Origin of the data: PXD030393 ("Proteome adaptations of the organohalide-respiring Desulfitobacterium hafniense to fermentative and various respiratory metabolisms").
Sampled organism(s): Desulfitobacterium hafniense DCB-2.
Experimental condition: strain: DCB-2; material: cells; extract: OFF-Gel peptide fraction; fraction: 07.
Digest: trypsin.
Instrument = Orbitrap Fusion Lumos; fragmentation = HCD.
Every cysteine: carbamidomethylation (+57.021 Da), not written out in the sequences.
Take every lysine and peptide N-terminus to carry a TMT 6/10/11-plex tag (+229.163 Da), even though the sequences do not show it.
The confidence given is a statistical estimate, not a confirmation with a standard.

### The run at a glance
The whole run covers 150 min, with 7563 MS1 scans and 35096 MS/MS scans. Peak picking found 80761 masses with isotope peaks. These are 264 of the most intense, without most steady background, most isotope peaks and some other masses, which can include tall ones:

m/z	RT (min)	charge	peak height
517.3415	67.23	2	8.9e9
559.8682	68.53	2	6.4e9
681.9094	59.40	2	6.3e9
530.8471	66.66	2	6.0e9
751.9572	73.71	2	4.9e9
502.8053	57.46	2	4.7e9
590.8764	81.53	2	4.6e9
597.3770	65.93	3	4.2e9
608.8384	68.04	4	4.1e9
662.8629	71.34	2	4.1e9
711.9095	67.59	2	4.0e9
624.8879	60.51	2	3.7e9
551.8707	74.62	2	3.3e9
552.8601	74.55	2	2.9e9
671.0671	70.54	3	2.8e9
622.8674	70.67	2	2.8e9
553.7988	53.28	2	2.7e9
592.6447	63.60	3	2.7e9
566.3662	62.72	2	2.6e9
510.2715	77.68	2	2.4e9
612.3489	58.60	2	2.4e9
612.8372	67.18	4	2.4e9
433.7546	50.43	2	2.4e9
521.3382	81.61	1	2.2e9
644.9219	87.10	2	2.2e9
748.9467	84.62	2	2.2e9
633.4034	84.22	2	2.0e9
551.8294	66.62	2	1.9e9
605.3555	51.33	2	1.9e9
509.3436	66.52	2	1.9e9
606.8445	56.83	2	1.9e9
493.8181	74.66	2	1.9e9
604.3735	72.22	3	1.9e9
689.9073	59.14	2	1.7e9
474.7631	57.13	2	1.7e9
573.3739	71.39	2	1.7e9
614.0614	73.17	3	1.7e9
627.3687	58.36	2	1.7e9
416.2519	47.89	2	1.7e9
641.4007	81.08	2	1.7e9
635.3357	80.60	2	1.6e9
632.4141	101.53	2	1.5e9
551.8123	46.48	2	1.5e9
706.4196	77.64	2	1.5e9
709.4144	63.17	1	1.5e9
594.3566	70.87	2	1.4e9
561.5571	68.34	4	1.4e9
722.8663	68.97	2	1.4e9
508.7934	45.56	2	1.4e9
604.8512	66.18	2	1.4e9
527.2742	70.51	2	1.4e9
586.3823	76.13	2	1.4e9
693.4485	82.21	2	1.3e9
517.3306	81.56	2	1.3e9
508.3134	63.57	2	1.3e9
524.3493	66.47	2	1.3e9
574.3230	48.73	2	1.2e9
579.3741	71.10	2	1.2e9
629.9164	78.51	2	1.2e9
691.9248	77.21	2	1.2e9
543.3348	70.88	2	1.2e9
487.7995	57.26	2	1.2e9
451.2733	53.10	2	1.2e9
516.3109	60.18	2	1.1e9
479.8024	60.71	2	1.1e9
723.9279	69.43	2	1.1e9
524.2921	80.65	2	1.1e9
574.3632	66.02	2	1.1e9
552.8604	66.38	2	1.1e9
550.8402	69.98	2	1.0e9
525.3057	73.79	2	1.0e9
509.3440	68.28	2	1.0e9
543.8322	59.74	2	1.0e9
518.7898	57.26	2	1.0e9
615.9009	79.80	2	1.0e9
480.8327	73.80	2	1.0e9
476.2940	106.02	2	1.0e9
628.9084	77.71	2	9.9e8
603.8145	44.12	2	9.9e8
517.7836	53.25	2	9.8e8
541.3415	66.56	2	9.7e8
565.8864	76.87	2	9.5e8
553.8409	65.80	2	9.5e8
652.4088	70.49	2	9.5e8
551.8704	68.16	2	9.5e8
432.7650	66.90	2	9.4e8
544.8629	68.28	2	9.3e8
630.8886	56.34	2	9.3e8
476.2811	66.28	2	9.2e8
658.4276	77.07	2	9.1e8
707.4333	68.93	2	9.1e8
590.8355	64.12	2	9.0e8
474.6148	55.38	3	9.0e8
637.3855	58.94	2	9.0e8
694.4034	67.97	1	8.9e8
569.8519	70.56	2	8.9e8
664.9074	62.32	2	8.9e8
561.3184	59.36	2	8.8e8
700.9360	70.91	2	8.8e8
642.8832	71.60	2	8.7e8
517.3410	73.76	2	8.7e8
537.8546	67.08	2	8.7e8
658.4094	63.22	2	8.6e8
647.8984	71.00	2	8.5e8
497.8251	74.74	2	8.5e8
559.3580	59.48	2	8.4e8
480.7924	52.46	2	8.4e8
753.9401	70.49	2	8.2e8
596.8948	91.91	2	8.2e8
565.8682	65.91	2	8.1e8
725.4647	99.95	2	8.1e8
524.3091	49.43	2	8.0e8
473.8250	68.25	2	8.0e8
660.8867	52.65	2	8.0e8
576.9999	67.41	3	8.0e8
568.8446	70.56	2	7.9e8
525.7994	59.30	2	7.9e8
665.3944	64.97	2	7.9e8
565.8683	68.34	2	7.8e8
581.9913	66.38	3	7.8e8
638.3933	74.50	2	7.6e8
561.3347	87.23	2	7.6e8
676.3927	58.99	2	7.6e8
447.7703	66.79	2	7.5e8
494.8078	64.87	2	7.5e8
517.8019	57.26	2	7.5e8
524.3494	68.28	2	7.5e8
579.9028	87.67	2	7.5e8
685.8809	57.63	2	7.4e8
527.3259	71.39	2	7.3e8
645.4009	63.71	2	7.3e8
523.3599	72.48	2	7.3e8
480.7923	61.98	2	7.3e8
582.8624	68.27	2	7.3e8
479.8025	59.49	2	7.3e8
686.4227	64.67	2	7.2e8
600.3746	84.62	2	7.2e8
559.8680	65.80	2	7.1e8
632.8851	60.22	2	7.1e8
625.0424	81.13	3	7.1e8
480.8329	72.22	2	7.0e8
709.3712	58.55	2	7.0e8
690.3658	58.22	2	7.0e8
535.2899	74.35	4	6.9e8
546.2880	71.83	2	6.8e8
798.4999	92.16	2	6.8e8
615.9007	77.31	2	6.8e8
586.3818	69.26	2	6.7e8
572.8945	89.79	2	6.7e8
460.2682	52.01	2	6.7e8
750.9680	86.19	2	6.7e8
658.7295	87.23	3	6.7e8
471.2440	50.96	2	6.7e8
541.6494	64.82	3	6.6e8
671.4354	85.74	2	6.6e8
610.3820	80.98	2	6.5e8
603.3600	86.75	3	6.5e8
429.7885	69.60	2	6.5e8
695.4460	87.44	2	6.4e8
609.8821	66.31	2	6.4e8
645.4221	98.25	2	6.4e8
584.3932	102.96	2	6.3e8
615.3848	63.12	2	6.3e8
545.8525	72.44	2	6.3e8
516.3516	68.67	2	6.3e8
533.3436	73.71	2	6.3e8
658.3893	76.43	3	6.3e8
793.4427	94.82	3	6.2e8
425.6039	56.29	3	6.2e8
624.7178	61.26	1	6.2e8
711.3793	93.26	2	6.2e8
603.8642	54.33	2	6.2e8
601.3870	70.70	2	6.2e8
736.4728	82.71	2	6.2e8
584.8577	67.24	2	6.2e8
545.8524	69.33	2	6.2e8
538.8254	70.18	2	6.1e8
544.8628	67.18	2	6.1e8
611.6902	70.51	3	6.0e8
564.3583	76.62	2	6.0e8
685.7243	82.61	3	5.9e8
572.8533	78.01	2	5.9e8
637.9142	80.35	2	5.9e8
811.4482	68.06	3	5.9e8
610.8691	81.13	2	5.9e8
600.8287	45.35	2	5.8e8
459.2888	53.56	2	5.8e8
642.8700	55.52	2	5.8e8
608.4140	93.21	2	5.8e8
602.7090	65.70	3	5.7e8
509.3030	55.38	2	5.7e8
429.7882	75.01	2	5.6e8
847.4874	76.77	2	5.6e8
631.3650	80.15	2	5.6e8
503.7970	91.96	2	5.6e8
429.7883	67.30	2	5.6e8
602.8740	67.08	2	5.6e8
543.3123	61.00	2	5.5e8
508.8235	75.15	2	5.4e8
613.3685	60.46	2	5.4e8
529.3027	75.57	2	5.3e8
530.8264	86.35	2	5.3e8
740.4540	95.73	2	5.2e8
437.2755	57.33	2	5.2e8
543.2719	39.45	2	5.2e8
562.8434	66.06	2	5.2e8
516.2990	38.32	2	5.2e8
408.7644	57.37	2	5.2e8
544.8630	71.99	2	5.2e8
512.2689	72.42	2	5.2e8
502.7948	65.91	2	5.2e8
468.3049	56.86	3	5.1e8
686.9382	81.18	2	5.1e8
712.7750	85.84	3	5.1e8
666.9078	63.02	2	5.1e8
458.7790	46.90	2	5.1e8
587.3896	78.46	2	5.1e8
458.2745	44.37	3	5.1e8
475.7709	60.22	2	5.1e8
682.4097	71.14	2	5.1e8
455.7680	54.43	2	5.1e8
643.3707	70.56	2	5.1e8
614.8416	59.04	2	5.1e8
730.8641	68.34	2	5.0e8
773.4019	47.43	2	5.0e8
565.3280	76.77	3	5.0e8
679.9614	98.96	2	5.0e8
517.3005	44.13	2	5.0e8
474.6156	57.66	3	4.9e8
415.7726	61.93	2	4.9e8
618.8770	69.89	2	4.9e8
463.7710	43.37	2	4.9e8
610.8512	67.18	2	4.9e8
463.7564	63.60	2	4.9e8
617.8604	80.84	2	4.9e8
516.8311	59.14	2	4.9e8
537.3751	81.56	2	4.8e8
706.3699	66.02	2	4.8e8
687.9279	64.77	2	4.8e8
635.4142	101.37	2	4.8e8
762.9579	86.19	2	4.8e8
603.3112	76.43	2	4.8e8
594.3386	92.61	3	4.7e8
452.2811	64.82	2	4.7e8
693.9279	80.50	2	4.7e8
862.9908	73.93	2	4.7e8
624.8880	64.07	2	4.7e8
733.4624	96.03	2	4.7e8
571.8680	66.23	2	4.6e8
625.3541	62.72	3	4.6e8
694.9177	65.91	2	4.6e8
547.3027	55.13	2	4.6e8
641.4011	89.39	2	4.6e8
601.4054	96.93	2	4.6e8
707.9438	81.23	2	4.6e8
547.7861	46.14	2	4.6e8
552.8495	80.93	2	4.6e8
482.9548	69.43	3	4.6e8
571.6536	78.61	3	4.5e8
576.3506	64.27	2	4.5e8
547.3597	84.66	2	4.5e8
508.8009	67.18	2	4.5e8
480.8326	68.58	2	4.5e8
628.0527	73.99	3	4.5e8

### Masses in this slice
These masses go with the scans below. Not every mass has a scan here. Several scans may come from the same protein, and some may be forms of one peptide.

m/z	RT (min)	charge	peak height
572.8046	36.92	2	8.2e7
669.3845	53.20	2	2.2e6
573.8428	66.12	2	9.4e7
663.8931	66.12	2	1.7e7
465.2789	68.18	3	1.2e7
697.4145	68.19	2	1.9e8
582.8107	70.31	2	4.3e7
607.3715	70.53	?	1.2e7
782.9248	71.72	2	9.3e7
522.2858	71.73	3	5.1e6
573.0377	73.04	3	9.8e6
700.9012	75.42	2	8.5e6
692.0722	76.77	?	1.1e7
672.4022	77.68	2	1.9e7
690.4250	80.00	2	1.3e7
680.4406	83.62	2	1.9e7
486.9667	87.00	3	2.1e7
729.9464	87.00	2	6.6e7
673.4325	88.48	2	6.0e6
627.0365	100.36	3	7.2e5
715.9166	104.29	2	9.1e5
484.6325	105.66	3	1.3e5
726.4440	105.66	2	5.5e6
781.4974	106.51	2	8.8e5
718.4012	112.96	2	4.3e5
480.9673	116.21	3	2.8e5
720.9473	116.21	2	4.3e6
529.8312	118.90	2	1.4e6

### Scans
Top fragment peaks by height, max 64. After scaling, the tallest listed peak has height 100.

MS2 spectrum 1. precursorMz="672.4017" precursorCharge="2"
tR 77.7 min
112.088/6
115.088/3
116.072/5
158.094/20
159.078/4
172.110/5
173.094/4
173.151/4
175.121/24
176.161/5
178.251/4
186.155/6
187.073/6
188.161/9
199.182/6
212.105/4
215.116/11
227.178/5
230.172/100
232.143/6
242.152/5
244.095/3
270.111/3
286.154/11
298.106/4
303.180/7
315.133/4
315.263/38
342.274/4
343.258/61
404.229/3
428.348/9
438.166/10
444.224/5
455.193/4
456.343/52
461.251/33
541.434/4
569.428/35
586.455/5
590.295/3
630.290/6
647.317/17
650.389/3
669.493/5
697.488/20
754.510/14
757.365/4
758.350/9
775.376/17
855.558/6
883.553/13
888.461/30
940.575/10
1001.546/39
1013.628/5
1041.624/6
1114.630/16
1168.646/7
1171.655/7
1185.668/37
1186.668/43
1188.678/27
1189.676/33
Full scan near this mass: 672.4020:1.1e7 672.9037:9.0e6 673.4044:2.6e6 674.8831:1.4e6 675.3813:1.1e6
Peak labels:
ion	m/z
imm. R-17	112.088
y(1)-17	158.094
internal-GT	159.078
internal-TA	173.094
y(1)	175.121
internal-GE	187.073
internal-LL-28	199.182
y(2)-17	215.116
internal-LL	227.178
whole tag	230.172
y(2)	232.143
internal-LQ	242.152
internal-GEG	244.095
y(3)-17	286.154
y(3)	303.180
internal-QGE	315.133
a(1)	315.263
b(1)	343.258
y(4)	404.229
a(2)	428.348
y(5)-17	444.224
b(2)	456.343
y(5)	461.251
a(3)	541.434
b(3)	569.428
y(6)	590.295
y(7)-17	630.290
y(7)	647.317
a(4)	669.493
b(4)	697.488
b(5)	754.510
y(8)-18	757.365
y(8)-17	758.350
y(8)	775.376
a(6)	855.558
b(6)	883.553
y(9)	888.461
b(7)	940.575
y(10)	1001.546
a(8)	1013.628
b(8)	1041.624
Match: LLLQGEGTAGR
Reliability: 99%
Next best: none in contention
From: RNA methyltransferase, TrmH family, group 3 (Dhaf_0401, B8G1U5)

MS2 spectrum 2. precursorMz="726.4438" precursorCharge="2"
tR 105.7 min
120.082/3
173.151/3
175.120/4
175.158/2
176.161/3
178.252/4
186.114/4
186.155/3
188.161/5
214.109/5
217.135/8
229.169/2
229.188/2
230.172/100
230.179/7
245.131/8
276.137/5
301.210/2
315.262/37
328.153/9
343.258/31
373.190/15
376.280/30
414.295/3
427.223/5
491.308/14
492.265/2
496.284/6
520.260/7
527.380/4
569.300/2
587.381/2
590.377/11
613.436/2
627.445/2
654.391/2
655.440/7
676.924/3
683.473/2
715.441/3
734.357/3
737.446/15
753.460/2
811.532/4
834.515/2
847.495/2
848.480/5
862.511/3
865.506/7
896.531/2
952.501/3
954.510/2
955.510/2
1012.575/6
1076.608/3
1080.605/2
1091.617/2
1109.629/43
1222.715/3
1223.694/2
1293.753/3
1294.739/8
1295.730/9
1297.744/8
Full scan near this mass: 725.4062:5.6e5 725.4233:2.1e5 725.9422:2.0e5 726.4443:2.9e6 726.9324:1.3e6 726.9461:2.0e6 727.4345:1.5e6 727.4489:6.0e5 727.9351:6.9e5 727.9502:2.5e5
Peak labels:
ion	m/z
imm. F	120.082
internal-PF-28	217.135
whole tag	230.172
internal-PF	245.131
internal-FQ	276.137
a(1)	315.262
b(1)	343.258
internal-PFQ	373.190
y(1)	376.280
y(2)	491.308
internal-PFQF	520.260
b(3)	587.381
y(3)	590.377
b(4)	715.441
internal-PFQFVD	734.357
y(4)	737.446
a(5)	834.515
y(5)-18	847.495
y(5)-17	848.480
b(5)	862.511
y(5)	865.506
y(6)	1012.575
b(7)	1076.608
y(7)-18	1091.617
y(7)	1109.629
Match: IPFQFVDK
Reliability: 99%
Next best: none in contention
From: RNA methyltransferase, TrmH family, group 3 (Dhaf_0401, B8G1U5)

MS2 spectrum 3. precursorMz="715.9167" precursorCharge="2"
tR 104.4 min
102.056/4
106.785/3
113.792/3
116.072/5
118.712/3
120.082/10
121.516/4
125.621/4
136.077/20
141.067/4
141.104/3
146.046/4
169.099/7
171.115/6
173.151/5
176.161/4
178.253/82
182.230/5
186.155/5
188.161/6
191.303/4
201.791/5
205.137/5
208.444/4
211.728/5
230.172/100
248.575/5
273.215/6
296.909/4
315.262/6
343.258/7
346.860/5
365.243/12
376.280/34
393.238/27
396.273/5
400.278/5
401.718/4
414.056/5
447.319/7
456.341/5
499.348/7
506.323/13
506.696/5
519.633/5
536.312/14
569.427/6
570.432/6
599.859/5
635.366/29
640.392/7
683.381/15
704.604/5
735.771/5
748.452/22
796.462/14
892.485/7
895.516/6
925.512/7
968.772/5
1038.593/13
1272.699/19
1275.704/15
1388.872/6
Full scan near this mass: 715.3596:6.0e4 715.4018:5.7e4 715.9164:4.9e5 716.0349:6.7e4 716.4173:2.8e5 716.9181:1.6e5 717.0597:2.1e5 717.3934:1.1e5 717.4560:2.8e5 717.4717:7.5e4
Peak labels:
ion	m/z
imm. E	102.056
imm. F	120.082
imm. Y	136.077
whole tag	230.172
a(1)	365.243
y(1)	376.280
b(1)	393.238
b(2)	506.323
y(2)	536.312
b(3)	635.366
y(3)	683.381
b(4)	748.452
y(4)	796.462
b(5)	895.516
y(5)	925.512
y(6)	1038.593
Match: YLELFCK
Reliability: 99%
Next best: none in contention
From: DUF1638 domain-containing protein (Dhaf_4323, B8FUQ8)

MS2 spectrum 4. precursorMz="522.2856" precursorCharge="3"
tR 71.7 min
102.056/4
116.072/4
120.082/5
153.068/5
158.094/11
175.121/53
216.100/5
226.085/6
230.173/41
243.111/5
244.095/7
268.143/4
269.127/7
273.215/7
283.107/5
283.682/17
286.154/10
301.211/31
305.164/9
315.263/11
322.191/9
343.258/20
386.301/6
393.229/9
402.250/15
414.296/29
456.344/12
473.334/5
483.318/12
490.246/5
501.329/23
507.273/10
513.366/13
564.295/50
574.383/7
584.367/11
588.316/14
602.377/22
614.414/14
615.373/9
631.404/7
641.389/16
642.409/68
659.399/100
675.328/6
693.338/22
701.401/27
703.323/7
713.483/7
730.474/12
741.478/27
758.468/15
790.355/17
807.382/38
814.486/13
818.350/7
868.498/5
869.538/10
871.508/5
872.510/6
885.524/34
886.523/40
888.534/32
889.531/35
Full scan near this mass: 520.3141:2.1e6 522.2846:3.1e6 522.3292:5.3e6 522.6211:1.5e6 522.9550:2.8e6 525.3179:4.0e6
Peak labels:
ion	m/z
imm. E	102.056
imm. F	120.082
y(1)-17	158.094
y(1)	175.121
internal-NE-28	216.100
internal-NE-18	226.085
whole tag	230.173
internal-GNA	243.111
internal-NE	244.095
a(1)	273.215
b(1)	301.211
y(2)-17	305.164
y(2)	322.191
a(2)	386.301
y(3)	393.229
b(2)	414.296
a(3)	473.334
b(3)-18	483.318
y(4)-17	490.246
b(3)	501.329
y(4)	507.273
y(5)	564.295
a(4)	574.383
b(4)-18	584.367
b(4)	602.377
a(5)	631.404
b(5)-18	641.389
b(5)	659.399
y(6)-18	675.328
y(6)	693.338
a(6)	730.474
b(6)	758.468
y(7)-17	790.355
y(7)	807.382
b(7)	872.510
Match: ALSTGVNEGNAFR
Reliability: 99%
Next best: none in contention
From: Uncharacterized protein (Dhaf_0247, B8G0P6)

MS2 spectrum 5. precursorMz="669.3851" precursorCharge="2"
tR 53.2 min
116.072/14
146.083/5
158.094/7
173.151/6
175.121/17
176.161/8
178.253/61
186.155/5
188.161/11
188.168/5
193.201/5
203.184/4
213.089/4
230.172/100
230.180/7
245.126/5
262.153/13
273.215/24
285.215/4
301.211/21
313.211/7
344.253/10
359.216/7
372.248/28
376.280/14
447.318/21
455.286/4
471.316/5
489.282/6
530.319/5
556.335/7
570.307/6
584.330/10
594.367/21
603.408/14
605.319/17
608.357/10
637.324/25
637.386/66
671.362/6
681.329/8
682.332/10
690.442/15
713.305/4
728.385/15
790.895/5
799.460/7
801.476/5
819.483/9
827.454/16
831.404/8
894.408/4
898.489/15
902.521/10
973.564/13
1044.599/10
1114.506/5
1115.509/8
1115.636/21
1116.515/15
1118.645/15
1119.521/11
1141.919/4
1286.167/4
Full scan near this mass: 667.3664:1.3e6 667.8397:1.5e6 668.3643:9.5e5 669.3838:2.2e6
Peak labels:
ion	m/z
whole tag	230.172
a(1)	273.215
b(1)	301.211
a(2)	344.253
b(2)	372.248
y(1)	376.280
y(2)	447.318
b(3)-64	455.286
b(4)-64	584.330
y(4)	603.408
prec-64^2	637.386
b(5)-64	671.362
y(5)	690.442
b(6)-64	728.385
y(6)-18	801.476
y(6)	819.483
b(7)-64	827.454
b(8)-64	898.489
y(7)-64	902.521
y(8)-64	973.564
Match: AAM[+15.9949]ESGVAK
Reliability: 95%
Next best: none in contention
From: Malate dehydrogenase (Oxaloacetate-decarboxylating) (NADP(+)) (Dhaf_0902, B8FY78)

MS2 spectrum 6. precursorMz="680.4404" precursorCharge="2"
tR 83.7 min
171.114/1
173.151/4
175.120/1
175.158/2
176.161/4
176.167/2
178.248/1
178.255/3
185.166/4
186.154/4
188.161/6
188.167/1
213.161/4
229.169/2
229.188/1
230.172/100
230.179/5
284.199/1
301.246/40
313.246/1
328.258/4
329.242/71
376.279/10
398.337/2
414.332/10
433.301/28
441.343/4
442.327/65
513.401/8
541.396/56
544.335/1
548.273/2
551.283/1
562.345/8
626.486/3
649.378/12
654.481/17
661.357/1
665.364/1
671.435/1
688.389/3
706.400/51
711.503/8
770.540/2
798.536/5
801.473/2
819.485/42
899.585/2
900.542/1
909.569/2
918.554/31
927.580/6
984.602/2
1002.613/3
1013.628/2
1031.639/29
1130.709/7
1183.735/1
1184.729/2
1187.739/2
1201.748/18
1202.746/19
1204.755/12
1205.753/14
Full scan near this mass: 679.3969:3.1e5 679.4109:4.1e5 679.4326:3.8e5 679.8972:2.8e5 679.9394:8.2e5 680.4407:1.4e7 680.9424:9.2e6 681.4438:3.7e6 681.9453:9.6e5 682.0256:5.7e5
Peak labels:
ion	m/z
internal-IG	171.114
internal-IV-28	185.166
internal-IV	213.161
whole tag	230.172
a(1)	301.246
b(1)	329.242
y(1)	376.279
a(2)	414.332
y(2)	433.301
b(2)	442.327
a(3)	513.401
b(3)	541.396
y(3)-18	544.335
y(3)	562.345
a(4)	626.486
y(4)	649.378
b(4)	654.481
prec-18^2	671.435
y(5)-18	688.389
y(5)	706.400
b(5)	711.503
a(6)	770.540
b(6)	798.536
y(6)-18	801.473
y(6)	819.485
a(7)	899.585
y(7)-18	900.542
b(7)-18	909.569
y(7)	918.554
b(7)	927.580
b(8)	984.602
y(8)-18	1013.628
y(8)	1031.639
Match: VIVIGSEGK
Reliability: 99%
Next best: none in contention
From: RNA methyltransferase, TrmH family, group 3 (Dhaf_0401, B8G1U5)

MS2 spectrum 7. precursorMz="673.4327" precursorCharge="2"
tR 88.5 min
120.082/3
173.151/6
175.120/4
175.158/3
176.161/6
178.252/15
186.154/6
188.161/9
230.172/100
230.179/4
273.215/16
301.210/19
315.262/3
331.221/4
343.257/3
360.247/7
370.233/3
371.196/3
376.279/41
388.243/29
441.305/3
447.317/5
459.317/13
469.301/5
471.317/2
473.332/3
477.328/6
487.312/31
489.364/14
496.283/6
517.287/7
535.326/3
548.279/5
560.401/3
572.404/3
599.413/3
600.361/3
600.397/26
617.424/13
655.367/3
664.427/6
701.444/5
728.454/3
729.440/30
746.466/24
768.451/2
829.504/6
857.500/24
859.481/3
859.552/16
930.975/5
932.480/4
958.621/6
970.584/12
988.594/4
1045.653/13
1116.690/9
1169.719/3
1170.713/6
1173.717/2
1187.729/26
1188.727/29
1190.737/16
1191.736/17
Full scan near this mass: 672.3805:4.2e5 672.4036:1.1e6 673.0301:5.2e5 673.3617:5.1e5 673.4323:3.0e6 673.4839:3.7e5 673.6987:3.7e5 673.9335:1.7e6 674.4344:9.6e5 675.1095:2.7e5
Peak labels:
ion	m/z
whole tag	230.172
a(1)	273.215
b(1)	301.210
a(2)	360.247
b(2)-18	370.233
internal-LEQ	371.196
y(1)	376.279
b(2)	388.243
a(3)	459.317
b(3)-18	469.301
b(3)	487.312
y(2)	489.364
a(4)	572.404
y(3)-18	599.413
b(4)	600.397
y(3)	617.424
prec-18^2	664.427
a(5)	701.444
y(4)-18	728.454
b(5)	729.440
y(4)	746.466
a(6)	829.504
b(6)	857.500
y(5)	859.552
y(6)	958.621
b(7)	970.584
y(7)	1045.653
Match: ASVLEQLK
Reliability: 99%
Next best: none in contention
From: Uncharacterized protein (Dhaf_3208, B8G1H5)

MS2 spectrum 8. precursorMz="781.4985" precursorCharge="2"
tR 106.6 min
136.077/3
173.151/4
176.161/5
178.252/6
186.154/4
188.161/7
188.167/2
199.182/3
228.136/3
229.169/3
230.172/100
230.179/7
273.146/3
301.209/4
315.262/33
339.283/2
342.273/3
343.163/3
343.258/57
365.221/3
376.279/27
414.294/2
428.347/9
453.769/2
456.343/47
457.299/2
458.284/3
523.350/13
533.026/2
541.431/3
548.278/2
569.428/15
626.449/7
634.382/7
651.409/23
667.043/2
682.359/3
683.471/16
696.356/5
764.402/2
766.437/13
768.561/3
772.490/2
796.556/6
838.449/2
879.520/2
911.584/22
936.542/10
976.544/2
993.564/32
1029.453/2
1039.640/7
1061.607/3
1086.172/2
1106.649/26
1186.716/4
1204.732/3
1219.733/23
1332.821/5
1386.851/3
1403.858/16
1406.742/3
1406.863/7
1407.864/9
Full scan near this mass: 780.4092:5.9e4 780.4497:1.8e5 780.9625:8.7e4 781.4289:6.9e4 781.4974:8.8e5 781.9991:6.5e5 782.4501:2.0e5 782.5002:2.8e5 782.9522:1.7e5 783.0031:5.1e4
Peak labels:
ion	m/z
internal-IGG	228.136
whole tag	230.172
a(1)	315.262
internal-GGID	343.163
b(1)	343.258
y(1)	376.279
a(2)	428.347
b(2)	456.343
y(2)	523.350
a(3)	541.431
b(3)	569.428
b(4)	626.449
y(3)-17	634.382
y(3)	651.409
b(5)	683.471
y(4)	766.437
a(6)	768.561
prec-18^2	772.490
b(6)	796.556
y(5)	879.520
b(7)	911.584
y(6)	936.542
y(7)-17	976.544
y(7)	993.564
b(8)	1039.640
y(8)	1106.649
b(9)	1186.716
y(9)	1219.733
Match: IIIGGIDQFK
Reliability: 99%
Next best: none in contention
From: L-serine deaminase (Dhaf_3836, B8FS64)

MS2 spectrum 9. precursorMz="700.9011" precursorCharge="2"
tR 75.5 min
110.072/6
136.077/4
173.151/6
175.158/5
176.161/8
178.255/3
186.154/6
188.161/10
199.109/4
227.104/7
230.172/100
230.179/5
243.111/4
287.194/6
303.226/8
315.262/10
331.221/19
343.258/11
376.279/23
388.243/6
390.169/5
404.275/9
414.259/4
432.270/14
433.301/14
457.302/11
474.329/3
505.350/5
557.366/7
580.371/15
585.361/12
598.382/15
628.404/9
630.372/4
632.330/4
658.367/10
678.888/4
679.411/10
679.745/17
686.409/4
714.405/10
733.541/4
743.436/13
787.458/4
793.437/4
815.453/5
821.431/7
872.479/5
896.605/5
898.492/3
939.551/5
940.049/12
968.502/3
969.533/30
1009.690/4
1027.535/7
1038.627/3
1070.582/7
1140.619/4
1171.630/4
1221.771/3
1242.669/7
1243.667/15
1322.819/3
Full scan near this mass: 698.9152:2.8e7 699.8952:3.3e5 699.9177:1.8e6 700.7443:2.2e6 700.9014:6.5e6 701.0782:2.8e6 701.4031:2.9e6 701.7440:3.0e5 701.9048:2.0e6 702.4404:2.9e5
Peak labels:
ion	m/z
imm. Y	136.077
whole tag	230.172
a(1)	303.226
b(1)	331.221
y(1)	376.279
internal-PEY	390.169
a(2)	404.275
b(2)-18	414.259
b(2)	432.270
y(2)	433.301
y(3)	580.371
a(4)	630.372
b(4)	658.367
y(4)	743.436
a(5)	793.437
b(5)	821.431
y(5)	872.479
b(6)	968.502
y(6)	969.533
y(7)	1070.582
Match: TTPEYFGK
Reliability: 99%
Next best: none in contention
From: Arylsulfotransferase (Dhaf_0171, B8FZF6)

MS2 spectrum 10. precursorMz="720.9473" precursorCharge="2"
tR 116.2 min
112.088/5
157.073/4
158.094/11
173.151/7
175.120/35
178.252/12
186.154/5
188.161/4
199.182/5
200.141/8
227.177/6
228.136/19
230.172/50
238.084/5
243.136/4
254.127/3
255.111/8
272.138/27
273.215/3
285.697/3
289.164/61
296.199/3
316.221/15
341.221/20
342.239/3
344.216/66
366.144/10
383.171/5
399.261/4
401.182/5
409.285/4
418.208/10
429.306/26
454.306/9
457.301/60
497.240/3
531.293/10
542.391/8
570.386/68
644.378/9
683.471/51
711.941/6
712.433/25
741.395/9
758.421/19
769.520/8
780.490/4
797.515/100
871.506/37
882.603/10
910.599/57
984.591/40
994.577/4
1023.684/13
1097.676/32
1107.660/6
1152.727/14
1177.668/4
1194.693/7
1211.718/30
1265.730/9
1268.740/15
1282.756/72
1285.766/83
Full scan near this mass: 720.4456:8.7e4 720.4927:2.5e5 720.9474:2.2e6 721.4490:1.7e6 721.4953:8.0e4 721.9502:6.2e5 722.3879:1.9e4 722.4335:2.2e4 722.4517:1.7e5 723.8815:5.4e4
Peak labels:
ion	m/z
imm. R-17	112.088
y(1)-17	158.094
y(1)	175.120
internal-LL-28	199.182
internal-LN-28	200.141
internal-LL	227.177
internal-LN	228.136
whole tag	230.172
internal-IE	243.136
y(2)-17	272.138
y(2)	289.164
a(1)	316.221
internal-LLN	341.221
b(1)	344.216
y(3)-17	401.182
y(3)	418.208
a(2)	429.306
internal-LLLN	454.306
b(2)	457.301
y(4)	531.293
a(3)	542.391
b(3)	570.386
y(5)	644.378
b(4)	683.471
prec-18^2	711.941
prec-17^2	712.433
y(6)-17	741.395
y(6)	758.421
a(5)	769.520
b(5)-17	780.490
b(5)	797.515
y(7)	871.506
a(6)	882.603
b(6)	910.599
y(8)	984.591
b(7)	1023.684
y(9)	1097.676
b(8)	1152.727
Match: NLLLNLIENR
Reliability: 99%
Next best: none in contention
From: Ferredoxin (Dhaf_4322, B8FUQ7)

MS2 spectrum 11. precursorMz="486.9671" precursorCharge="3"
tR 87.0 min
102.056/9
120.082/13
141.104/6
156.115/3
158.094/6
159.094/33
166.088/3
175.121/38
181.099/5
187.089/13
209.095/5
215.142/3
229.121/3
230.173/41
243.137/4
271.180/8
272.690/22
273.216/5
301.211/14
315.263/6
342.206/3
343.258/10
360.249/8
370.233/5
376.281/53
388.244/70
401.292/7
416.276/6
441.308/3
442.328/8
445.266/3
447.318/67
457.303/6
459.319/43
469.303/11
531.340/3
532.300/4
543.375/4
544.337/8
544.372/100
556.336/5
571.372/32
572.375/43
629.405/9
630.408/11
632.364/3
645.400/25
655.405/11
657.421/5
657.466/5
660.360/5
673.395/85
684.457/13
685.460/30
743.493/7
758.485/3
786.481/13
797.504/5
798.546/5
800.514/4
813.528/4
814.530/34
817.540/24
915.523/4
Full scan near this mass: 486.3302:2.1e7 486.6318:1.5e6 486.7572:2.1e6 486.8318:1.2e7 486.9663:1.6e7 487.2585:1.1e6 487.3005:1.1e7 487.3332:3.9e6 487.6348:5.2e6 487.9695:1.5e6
Peak labels:
ion	m/z
imm. E	102.056
imm. W	159.094
internal-IE-28	215.142
whole tag	230.173
internal-IE	243.137
y(3)^2	272.690
a(1)	273.216
b(1)	301.211
a(2)	360.249
b(2)-18	370.233
y(1)	376.281
b(2)	388.244
y(2)	447.318
a(3)	459.319
b(3)-18	469.303
y(3)	544.372
a(4)	645.400
y(4)-18	655.405
b(4)	673.395
a(5)	758.485
b(5)	786.481
b(6)	915.523
Match: ASVWIEPAK
Reliability: 99%
Next best: none in contention
From: Uncharacterized protein (Dhaf_0247, B8G0P6)

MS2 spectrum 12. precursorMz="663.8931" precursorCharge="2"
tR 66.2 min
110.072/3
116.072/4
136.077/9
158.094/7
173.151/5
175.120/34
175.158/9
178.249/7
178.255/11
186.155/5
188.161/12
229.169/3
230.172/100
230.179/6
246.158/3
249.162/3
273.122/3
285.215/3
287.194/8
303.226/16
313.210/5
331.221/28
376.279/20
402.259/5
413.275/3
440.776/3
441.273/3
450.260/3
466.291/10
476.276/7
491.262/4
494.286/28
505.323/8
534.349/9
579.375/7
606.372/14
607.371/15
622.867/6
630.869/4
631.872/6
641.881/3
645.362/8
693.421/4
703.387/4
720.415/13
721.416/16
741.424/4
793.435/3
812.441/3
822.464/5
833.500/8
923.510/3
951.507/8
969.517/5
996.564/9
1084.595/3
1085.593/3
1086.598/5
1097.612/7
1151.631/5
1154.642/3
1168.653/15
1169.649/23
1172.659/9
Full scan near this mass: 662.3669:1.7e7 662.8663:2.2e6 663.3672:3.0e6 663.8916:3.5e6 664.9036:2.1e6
Peak labels:
ion	m/z
imm. Y	136.077
whole tag	230.172
a(1)	303.226
b(1)	331.221
y(1)	376.279
a(2)	466.291
b(2)-18	476.276
b(2)	494.286
y(2)	505.323
a(3)	579.375
y(3)	606.372
b(3)	607.371
a(4)	693.421
y(4)-17	703.387
y(4)	720.415
b(4)	721.416
b(5)	822.464
y(5)	833.500
a(6)	923.510
b(6)	951.507
y(6)	996.564
Match: TYLNTEK
Reliability: 99%
Next best: none in contention
From: Arylsulfotransferase (Dhaf_0171, B8FZF6)

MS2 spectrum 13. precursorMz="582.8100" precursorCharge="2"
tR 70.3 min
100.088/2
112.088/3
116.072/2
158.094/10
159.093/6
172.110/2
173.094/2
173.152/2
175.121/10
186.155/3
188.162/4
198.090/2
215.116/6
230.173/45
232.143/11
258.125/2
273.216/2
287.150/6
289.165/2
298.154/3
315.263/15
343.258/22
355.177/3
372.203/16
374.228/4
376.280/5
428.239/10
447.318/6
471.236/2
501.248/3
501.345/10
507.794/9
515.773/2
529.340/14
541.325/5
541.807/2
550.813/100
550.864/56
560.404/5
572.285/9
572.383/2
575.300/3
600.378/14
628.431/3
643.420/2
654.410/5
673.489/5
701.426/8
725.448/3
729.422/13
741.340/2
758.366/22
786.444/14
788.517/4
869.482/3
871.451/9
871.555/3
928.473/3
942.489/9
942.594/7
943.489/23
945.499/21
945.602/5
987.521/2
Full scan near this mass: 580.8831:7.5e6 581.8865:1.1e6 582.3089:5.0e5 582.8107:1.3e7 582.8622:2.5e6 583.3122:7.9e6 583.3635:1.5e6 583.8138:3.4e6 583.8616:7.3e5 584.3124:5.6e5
Peak labels:
ion	m/z
imm. R-17	112.088
y(1)-17	158.094
imm. W	159.093
y(1)	175.121
y(2)-17	215.116
whole tag	230.173
y(2)	232.143
a(1)	315.263
b(1)	343.258
y(4)-64	372.203
y(5)-64	501.248
a(2)	501.345
b(2)	529.340
prec-64^2	550.813
y(6)-64	572.285
a(3)	572.383
b(3)	600.378
a(4)	701.426
b(4)	729.422
y(7)-64	758.366
b(5)	786.444
b(6)-64	869.482
Match: LWAEGM[+15.9949]GR
Reliability: 99%
Next best: none in contention
From: Uncharacterized protein (Dhaf_0247, B8G0P6)

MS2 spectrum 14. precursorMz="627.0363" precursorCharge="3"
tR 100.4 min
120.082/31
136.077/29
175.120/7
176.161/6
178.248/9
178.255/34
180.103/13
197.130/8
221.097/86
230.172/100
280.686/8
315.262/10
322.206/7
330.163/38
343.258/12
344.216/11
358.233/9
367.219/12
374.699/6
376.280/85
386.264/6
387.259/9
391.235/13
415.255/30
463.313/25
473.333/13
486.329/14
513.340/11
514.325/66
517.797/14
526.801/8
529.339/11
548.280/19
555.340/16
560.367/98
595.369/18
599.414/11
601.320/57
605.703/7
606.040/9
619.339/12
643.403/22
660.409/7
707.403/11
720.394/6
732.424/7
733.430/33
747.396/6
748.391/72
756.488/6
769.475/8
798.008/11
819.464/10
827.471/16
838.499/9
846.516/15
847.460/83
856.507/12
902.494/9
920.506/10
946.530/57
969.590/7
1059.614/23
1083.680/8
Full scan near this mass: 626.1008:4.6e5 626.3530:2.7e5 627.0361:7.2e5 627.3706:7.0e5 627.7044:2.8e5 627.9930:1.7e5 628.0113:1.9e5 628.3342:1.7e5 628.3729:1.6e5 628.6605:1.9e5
Peak labels:
ion	m/z
imm. F	120.082
whole tag	230.172
y(3)^2	280.686
b(1)	358.233
y(1)	376.280
y(2)	463.313
y(3)	560.367
b(3)	601.320
prec-64^3	605.703
prec-64^3 isotope	606.040
y(4)-64	643.403
y(4)	707.403
a(4)	720.394
b(4)	748.391
y(5)-64	756.488
a(5)	819.464
b(5)	847.460
b(6)	946.530
b(7)	1059.614
Match: QQDFVVLIM[+15.9949]PSK
Reliability: 99%
Next best: none in contention
From: Uncharacterized protein (Dhaf_2077, B8FRX6)

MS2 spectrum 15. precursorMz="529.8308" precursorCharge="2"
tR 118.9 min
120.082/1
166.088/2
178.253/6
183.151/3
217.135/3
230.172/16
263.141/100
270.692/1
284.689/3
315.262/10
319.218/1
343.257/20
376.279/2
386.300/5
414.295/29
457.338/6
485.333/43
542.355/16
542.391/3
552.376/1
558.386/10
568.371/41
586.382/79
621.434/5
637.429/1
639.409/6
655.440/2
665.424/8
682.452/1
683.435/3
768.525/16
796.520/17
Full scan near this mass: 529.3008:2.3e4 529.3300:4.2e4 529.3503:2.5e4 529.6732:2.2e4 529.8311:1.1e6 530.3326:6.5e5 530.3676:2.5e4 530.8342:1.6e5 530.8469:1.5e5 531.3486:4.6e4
Peak labels:
ion	m/z
imm. F	120.082
y(1)	166.088
whole tag	230.172
y(2)	263.141
a(1)	315.262
b(1)	343.257
a(2)	386.300
b(2)	414.295
a(3)	457.338
b(3)	485.333
a(4)	558.386
b(4)-18	568.371
b(4)	586.382
a(5)	655.440
b(5)-18	665.424
b(5)	683.435
a(6)	768.525
b(6)	796.520
Match: LAATPLPF
Reliability: 99%
Next best: none in contention
From: Phosphohistidine phosphatase, SixA (Dhaf_2108, B8FS06)

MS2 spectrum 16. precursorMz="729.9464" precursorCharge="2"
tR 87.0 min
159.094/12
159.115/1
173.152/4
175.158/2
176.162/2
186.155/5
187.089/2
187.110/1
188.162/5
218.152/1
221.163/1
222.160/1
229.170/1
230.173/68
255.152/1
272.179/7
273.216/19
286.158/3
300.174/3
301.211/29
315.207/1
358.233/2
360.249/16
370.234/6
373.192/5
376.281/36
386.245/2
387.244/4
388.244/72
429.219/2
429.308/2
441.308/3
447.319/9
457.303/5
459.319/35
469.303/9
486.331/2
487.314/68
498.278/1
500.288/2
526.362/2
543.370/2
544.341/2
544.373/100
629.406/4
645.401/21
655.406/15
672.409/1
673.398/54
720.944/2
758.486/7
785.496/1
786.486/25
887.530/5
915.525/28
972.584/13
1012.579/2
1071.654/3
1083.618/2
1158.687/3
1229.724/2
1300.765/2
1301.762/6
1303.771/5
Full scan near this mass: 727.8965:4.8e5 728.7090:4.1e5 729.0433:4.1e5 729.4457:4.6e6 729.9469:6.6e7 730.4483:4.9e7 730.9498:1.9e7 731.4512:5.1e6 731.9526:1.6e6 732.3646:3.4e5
The same neutral mass as scan 11, at another charge and at about the same time. Shared peaks include that scan's b(1), b(2), b(4), b(5), b(6), y(1), y(2) and y(3).
Peak labels:
ion	m/z
imm. W	159.094
internal-SV-28	159.115
internal-SV	187.110
whole tag	230.173
internal-WI-28	272.179
a(1)	273.216
internal-VW	286.158
internal-WI	300.174
b(1)	301.211
a(2)	360.249
b(2)-18	370.234
internal-SVW	373.192
y(1)	376.281
b(2)	388.244
internal-WIE	429.219
y(2)-18	429.308
y(2)	447.319
a(3)	459.319
b(3)-18	469.303
b(3)	487.314
y(3)-18	526.362
y(3)	544.373
a(4)	645.401
y(4)-18	655.406
b(4)	673.398
prec-18^2	720.944
a(5)	758.486
b(5)	786.486
a(6)	887.530
b(6)	915.525
y(6)	972.584
b(7)	1012.579
y(7)	1071.654
b(8)	1083.618
y(8)	1158.687
Match: ASVWIEPAK
Reliability: 99%
Next best: none in contention
From: Uncharacterized protein (Dhaf_0247, B8G0P6)

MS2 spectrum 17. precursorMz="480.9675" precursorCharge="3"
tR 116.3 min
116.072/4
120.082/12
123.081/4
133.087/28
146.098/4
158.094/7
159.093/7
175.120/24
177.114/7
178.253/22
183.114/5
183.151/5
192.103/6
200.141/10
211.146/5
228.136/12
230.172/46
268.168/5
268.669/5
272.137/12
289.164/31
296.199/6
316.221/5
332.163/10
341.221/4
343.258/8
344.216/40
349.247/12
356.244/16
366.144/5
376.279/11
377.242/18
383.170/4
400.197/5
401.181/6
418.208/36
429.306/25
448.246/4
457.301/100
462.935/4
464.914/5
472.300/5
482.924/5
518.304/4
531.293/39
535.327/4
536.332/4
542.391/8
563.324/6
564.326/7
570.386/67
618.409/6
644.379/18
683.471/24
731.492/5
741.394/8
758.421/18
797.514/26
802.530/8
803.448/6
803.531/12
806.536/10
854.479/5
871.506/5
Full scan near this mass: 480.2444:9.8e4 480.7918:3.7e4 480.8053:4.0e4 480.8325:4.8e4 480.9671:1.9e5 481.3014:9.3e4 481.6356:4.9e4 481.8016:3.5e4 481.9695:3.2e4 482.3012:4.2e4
Same neutral mass as scan 10, at another charge and at about the same time. Recurring here: scan 10's b(5), y(1), y(2), y(3), y(4), y(5), y(6) and y(7).
Peak labels:
ion	m/z
y(1)-17	158.094
y(1)	175.120
internal-LN-28	200.141
internal-LN	228.136
whole tag	230.172
y(2)-17	272.137
y(2)	289.164
a(1)	316.221
internal-LLN	341.221
b(1)	344.216
y(3)-18	400.197
y(3)-17	401.181
y(3)	418.208
a(2)	429.306
b(2)	457.301
y(4)	531.293
a(3)	542.391
b(3)	570.386
y(5)	644.379
b(4)	683.471
y(6)-17	741.394
y(6)	758.421
b(5)	797.514
y(7)-17	854.479
y(7)	871.506
Match: NLLLNLIENR
Reliability: 99%
Next best: none in contention
From: Ferredoxin (Dhaf_4322, B8FUQ7)

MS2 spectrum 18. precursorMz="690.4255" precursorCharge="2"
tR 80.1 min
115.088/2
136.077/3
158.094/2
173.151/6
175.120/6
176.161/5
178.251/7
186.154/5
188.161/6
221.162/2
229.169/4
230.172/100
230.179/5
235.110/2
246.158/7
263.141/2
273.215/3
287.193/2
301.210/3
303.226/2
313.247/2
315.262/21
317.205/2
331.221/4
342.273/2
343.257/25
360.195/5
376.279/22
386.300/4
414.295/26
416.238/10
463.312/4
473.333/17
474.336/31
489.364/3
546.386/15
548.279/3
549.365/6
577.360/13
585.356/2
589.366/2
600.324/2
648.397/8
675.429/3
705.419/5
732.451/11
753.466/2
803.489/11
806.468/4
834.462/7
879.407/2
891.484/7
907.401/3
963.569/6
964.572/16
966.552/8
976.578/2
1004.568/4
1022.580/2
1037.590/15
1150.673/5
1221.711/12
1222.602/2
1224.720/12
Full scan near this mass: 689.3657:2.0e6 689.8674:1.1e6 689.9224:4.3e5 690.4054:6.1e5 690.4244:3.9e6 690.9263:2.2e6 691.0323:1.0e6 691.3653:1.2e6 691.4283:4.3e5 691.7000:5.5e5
Peak labels:
ion	m/z
imm. Y	136.077
whole tag	230.172
internal-AY	235.110
a(1)	315.262
b(1)	343.257
y(1)	376.279
a(2)	386.300
b(2)	414.295
y(2)	489.364
y(3)	546.386
a(3)	549.365
b(3)	577.360
b(4)	648.397
y(4)	675.429
b(5)	705.419
y(5)	732.451
y(6)	803.489
a(6)	806.468
b(6)	834.462
b(7)	891.484
y(7)	966.552
a(8)	976.578
b(8)	1004.568
y(8)	1037.590
Match: IAYAGEGLK
Reliability: 99%
Next best: none in contention
From: Ferredoxin (Dhaf_4322, B8FUQ7)

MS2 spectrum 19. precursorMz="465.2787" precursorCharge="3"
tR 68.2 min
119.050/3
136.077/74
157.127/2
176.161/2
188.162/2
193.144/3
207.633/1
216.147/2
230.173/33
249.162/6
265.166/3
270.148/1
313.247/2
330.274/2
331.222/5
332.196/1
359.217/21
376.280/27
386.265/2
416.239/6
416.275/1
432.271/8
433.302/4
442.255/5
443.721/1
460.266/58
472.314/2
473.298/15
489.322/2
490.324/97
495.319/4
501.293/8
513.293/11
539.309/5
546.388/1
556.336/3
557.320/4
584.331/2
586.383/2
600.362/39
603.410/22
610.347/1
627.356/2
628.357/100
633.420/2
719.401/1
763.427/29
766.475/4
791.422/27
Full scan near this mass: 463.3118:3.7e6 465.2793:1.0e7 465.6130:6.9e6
Peak labels:
ion	m/z
imm. Y	136.077
whole tag	230.173
internal-TPA	270.148
a(1)	331.222
b(1)	359.217
y(1)	376.280
a(2)	432.271
b(2)-18	442.255
b(2)	460.266
y(2)-18	472.314
y(2)-17	473.298
y(2)	490.324
b(3)-18	539.309
b(3)	557.320
y(3)-17	586.383
a(4)	600.362
y(3)	603.410
b(4)-18	610.347
b(4)	628.357
a(5)	763.427
y(4)	766.475
b(5)	791.422
Match: ETPAYINK
Reliability: 99%
Next best: none in contention
From: FMN-binding domain protein (Dhaf_0717, B8FVZ5)

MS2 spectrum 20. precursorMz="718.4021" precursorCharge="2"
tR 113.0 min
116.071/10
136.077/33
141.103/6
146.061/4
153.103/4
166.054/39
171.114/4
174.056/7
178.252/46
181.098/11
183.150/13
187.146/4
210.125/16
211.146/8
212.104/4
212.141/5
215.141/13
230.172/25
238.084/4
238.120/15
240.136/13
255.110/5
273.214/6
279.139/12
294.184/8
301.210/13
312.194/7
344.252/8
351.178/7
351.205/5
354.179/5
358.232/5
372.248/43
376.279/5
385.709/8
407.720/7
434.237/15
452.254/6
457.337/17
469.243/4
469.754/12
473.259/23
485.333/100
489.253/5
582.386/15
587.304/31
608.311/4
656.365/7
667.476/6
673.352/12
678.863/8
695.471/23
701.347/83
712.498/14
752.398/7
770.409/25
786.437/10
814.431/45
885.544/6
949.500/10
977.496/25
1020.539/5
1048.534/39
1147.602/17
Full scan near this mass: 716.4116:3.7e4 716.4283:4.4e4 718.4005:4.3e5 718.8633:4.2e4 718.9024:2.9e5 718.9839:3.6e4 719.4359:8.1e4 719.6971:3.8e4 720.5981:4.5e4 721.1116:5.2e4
Peak labels: no assignments
Match: no peptide assigned

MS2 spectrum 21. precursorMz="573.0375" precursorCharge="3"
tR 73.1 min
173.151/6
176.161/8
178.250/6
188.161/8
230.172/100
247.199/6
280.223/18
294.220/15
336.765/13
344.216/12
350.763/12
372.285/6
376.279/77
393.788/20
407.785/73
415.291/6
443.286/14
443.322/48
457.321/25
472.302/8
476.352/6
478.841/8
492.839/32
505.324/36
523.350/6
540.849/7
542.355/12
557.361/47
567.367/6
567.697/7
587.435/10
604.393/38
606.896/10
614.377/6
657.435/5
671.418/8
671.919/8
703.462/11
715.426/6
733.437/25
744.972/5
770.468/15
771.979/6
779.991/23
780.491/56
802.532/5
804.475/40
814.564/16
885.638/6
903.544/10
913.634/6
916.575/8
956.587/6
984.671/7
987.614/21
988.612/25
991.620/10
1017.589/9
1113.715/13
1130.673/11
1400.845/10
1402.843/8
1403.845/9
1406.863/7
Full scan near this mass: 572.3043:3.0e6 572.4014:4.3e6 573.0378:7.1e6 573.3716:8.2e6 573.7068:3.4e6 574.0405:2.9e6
Peak labels:
ion	m/z
whole tag	230.172
b(1)^2	294.220
b(2)^2	350.763
y(1)	376.279
b(3)^2	407.785
b(4)^2	457.321
b(5)^2	492.839
y(2)	505.324
b(6)^2	557.361
prec-17^3	567.367
prec-17^3 isotope	567.697
b(1)	587.435
y(3)	604.393
b(7)^2	606.896
b(8)^2	671.418
b(8)^2 isotope	671.919
y(4)-18	715.426
y(4)	733.437
y(5)	804.475
b(3)	814.564
a(4)	885.638
y(6)	903.544
b(4)	913.634
b(5)	984.671
y(7)	1017.589
b(6)	1113.715
y(8)	1130.673
Match: KLNVAEVEK
Reliability: 99%
Next best: none in contention
From: Phosphohistidine phosphatase, SixA (Dhaf_2108, B8FS06)

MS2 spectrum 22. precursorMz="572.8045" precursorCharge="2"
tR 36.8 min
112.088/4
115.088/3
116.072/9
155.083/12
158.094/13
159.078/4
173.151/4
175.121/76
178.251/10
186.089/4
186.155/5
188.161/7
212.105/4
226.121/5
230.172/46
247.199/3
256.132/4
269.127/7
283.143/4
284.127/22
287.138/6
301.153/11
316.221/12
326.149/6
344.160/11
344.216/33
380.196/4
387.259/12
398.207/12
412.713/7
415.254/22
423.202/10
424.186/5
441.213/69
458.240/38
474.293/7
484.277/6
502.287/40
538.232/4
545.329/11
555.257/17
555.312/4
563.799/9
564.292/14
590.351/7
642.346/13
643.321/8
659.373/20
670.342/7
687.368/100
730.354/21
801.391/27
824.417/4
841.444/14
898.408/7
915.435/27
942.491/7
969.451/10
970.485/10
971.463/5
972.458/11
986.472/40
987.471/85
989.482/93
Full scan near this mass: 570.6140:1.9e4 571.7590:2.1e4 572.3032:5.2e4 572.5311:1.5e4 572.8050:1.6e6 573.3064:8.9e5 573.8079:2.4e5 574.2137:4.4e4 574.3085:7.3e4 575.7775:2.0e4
Peak labels:
ion	m/z
imm. R-17	112.088
internal-PG	155.083
y(1)-17	158.094
internal-AS	159.078
y(1)	175.121
internal-AN	186.089
internal-NP	212.105
whole tag	230.172
internal-NPG	269.127
internal-ANP	283.143
internal-PGE	284.127
y(2)-17	287.138
a(1)	316.221
y(3)-17	344.160
b(1)	344.216
a(2)	387.259
b(2)	415.254
y(4)-17	441.213
y(4)	458.240
a(3)	474.293
b(3)-18	484.277
b(3)	502.287
y(5)-17	555.257
b(4)-18	555.312
prec-18^2	563.799
prec-17^2	564.292
y(6)	643.321
a(5)	659.373
b(5)-17	670.342
b(5)	687.368
y(7)	730.354
y(8)	801.391
b(7)-17	824.417
b(7)	841.444
a(8)	942.491
b(8)	970.485
Match: NASANPGER
Reliability: 99%
Next best: none in contention
From: Uncharacterized protein (Dhaf_0247, B8G0P6)

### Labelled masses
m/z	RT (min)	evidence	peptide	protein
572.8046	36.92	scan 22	NASANPGER	Uncharacterized protein (B8G0P6)
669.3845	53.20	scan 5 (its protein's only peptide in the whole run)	AAM[+15.9949]ESGVAK	Malate dehydrogenase (Oxaloacetate-decarboxylating) (NADP(+)) (B8FY78) (rests on one peptide)
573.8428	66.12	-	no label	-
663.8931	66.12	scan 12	TYLNTEK	Arylsulfotransferase (B8FZF6)
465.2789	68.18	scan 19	ETPAYINK	FMN-binding domain protein (B8FVZ5)
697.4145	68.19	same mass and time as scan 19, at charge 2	ETPAYINK	FMN-binding domain protein (B8FVZ5)
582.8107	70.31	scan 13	LWAEGM[+15.9949]GR	Uncharacterized protein (B8G0P6)
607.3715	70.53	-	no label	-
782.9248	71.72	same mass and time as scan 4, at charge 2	ALSTGVNEGNAFR	Uncharacterized protein (B8G0P6)
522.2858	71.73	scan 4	ALSTGVNEGNAFR	Uncharacterized protein (B8G0P6)
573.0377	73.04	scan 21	KLNVAEVEK	Phosphohistidine phosphatase, SixA (B8FS06)
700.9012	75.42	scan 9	TTPEYFGK	Arylsulfotransferase (B8FZF6)
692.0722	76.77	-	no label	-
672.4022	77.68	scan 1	LLLQGEGTAGR	RNA methyltransferase, TrmH family, group 3 (B8G1U5)
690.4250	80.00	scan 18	IAYAGEGLK	Ferredoxin (B8FUQ7)
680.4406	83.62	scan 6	VIVIGSEGK	RNA methyltransferase, TrmH family, group 3 (B8G1U5)
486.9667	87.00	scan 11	ASVWIEPAK	Uncharacterized protein (B8G0P6)
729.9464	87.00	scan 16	ASVWIEPAK	Uncharacterized protein (B8G0P6)
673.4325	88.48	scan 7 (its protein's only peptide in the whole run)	ASVLEQLK	Uncharacterized protein (B8G1H5) (rests on one peptide)
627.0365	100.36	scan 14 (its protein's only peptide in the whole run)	QQDFVVLIM[+15.9949]PSK	Uncharacterized protein (B8FRX6) (rests on one peptide)
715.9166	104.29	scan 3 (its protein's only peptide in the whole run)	YLELFCK	DUF1638 domain-containing protein (B8FUQ8) (rests on one peptide)
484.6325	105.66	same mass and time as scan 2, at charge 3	IPFQFVDK	RNA methyltransferase, TrmH family, group 3 (B8G1U5)
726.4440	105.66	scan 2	IPFQFVDK	RNA methyltransferase, TrmH family, group 3 (B8G1U5)
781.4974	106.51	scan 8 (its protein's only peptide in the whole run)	IIIGGIDQFK	L-serine deaminase (B8FS64) (rests on one peptide)
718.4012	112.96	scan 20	no label	-
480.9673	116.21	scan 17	NLLLNLIENR	Ferredoxin (B8FUQ7)
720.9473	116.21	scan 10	NLLLNLIENR	Ferredoxin (B8FUQ7)
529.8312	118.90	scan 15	LAATPLPF	Phosphohistidine phosphatase, SixA (B8FS06)

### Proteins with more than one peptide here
- Scans 1, 2 and 6: 3 peptides of RNA methyltransferase, TrmH family, group 3 (Dhaf_0401, B8G1U5). These scans cover residues 25-35, 48-55 and 192-200 of its 246 residues.
- Scans 4, 11, 13, 16 and 22: 4 peptides of Uncharacterized protein (Dhaf_0247, B8G0P6). These scans cover residues 46-54, 370-378, 417-429 and 449-456 of its 489 residues.
- Scans 9 and 12: 2 peptides of Arylsulfotransferase (Dhaf_0171, B8FZF6). These scans cover residues 3-9 and 129-136 of its 626 residues.
- Scans 10, 17 and 18: 2 peptides of Ferredoxin (Dhaf_4322, B8FUQ7). These scans cover residues 18-27 and 234-242 of its 611 residues.
- Scans 15 and 21: 2 peptides of Phosphohistidine phosphatase, SixA (Dhaf_2108, B8FS06). These scans cover residues 68-76 and 118-125 of its 156 residues.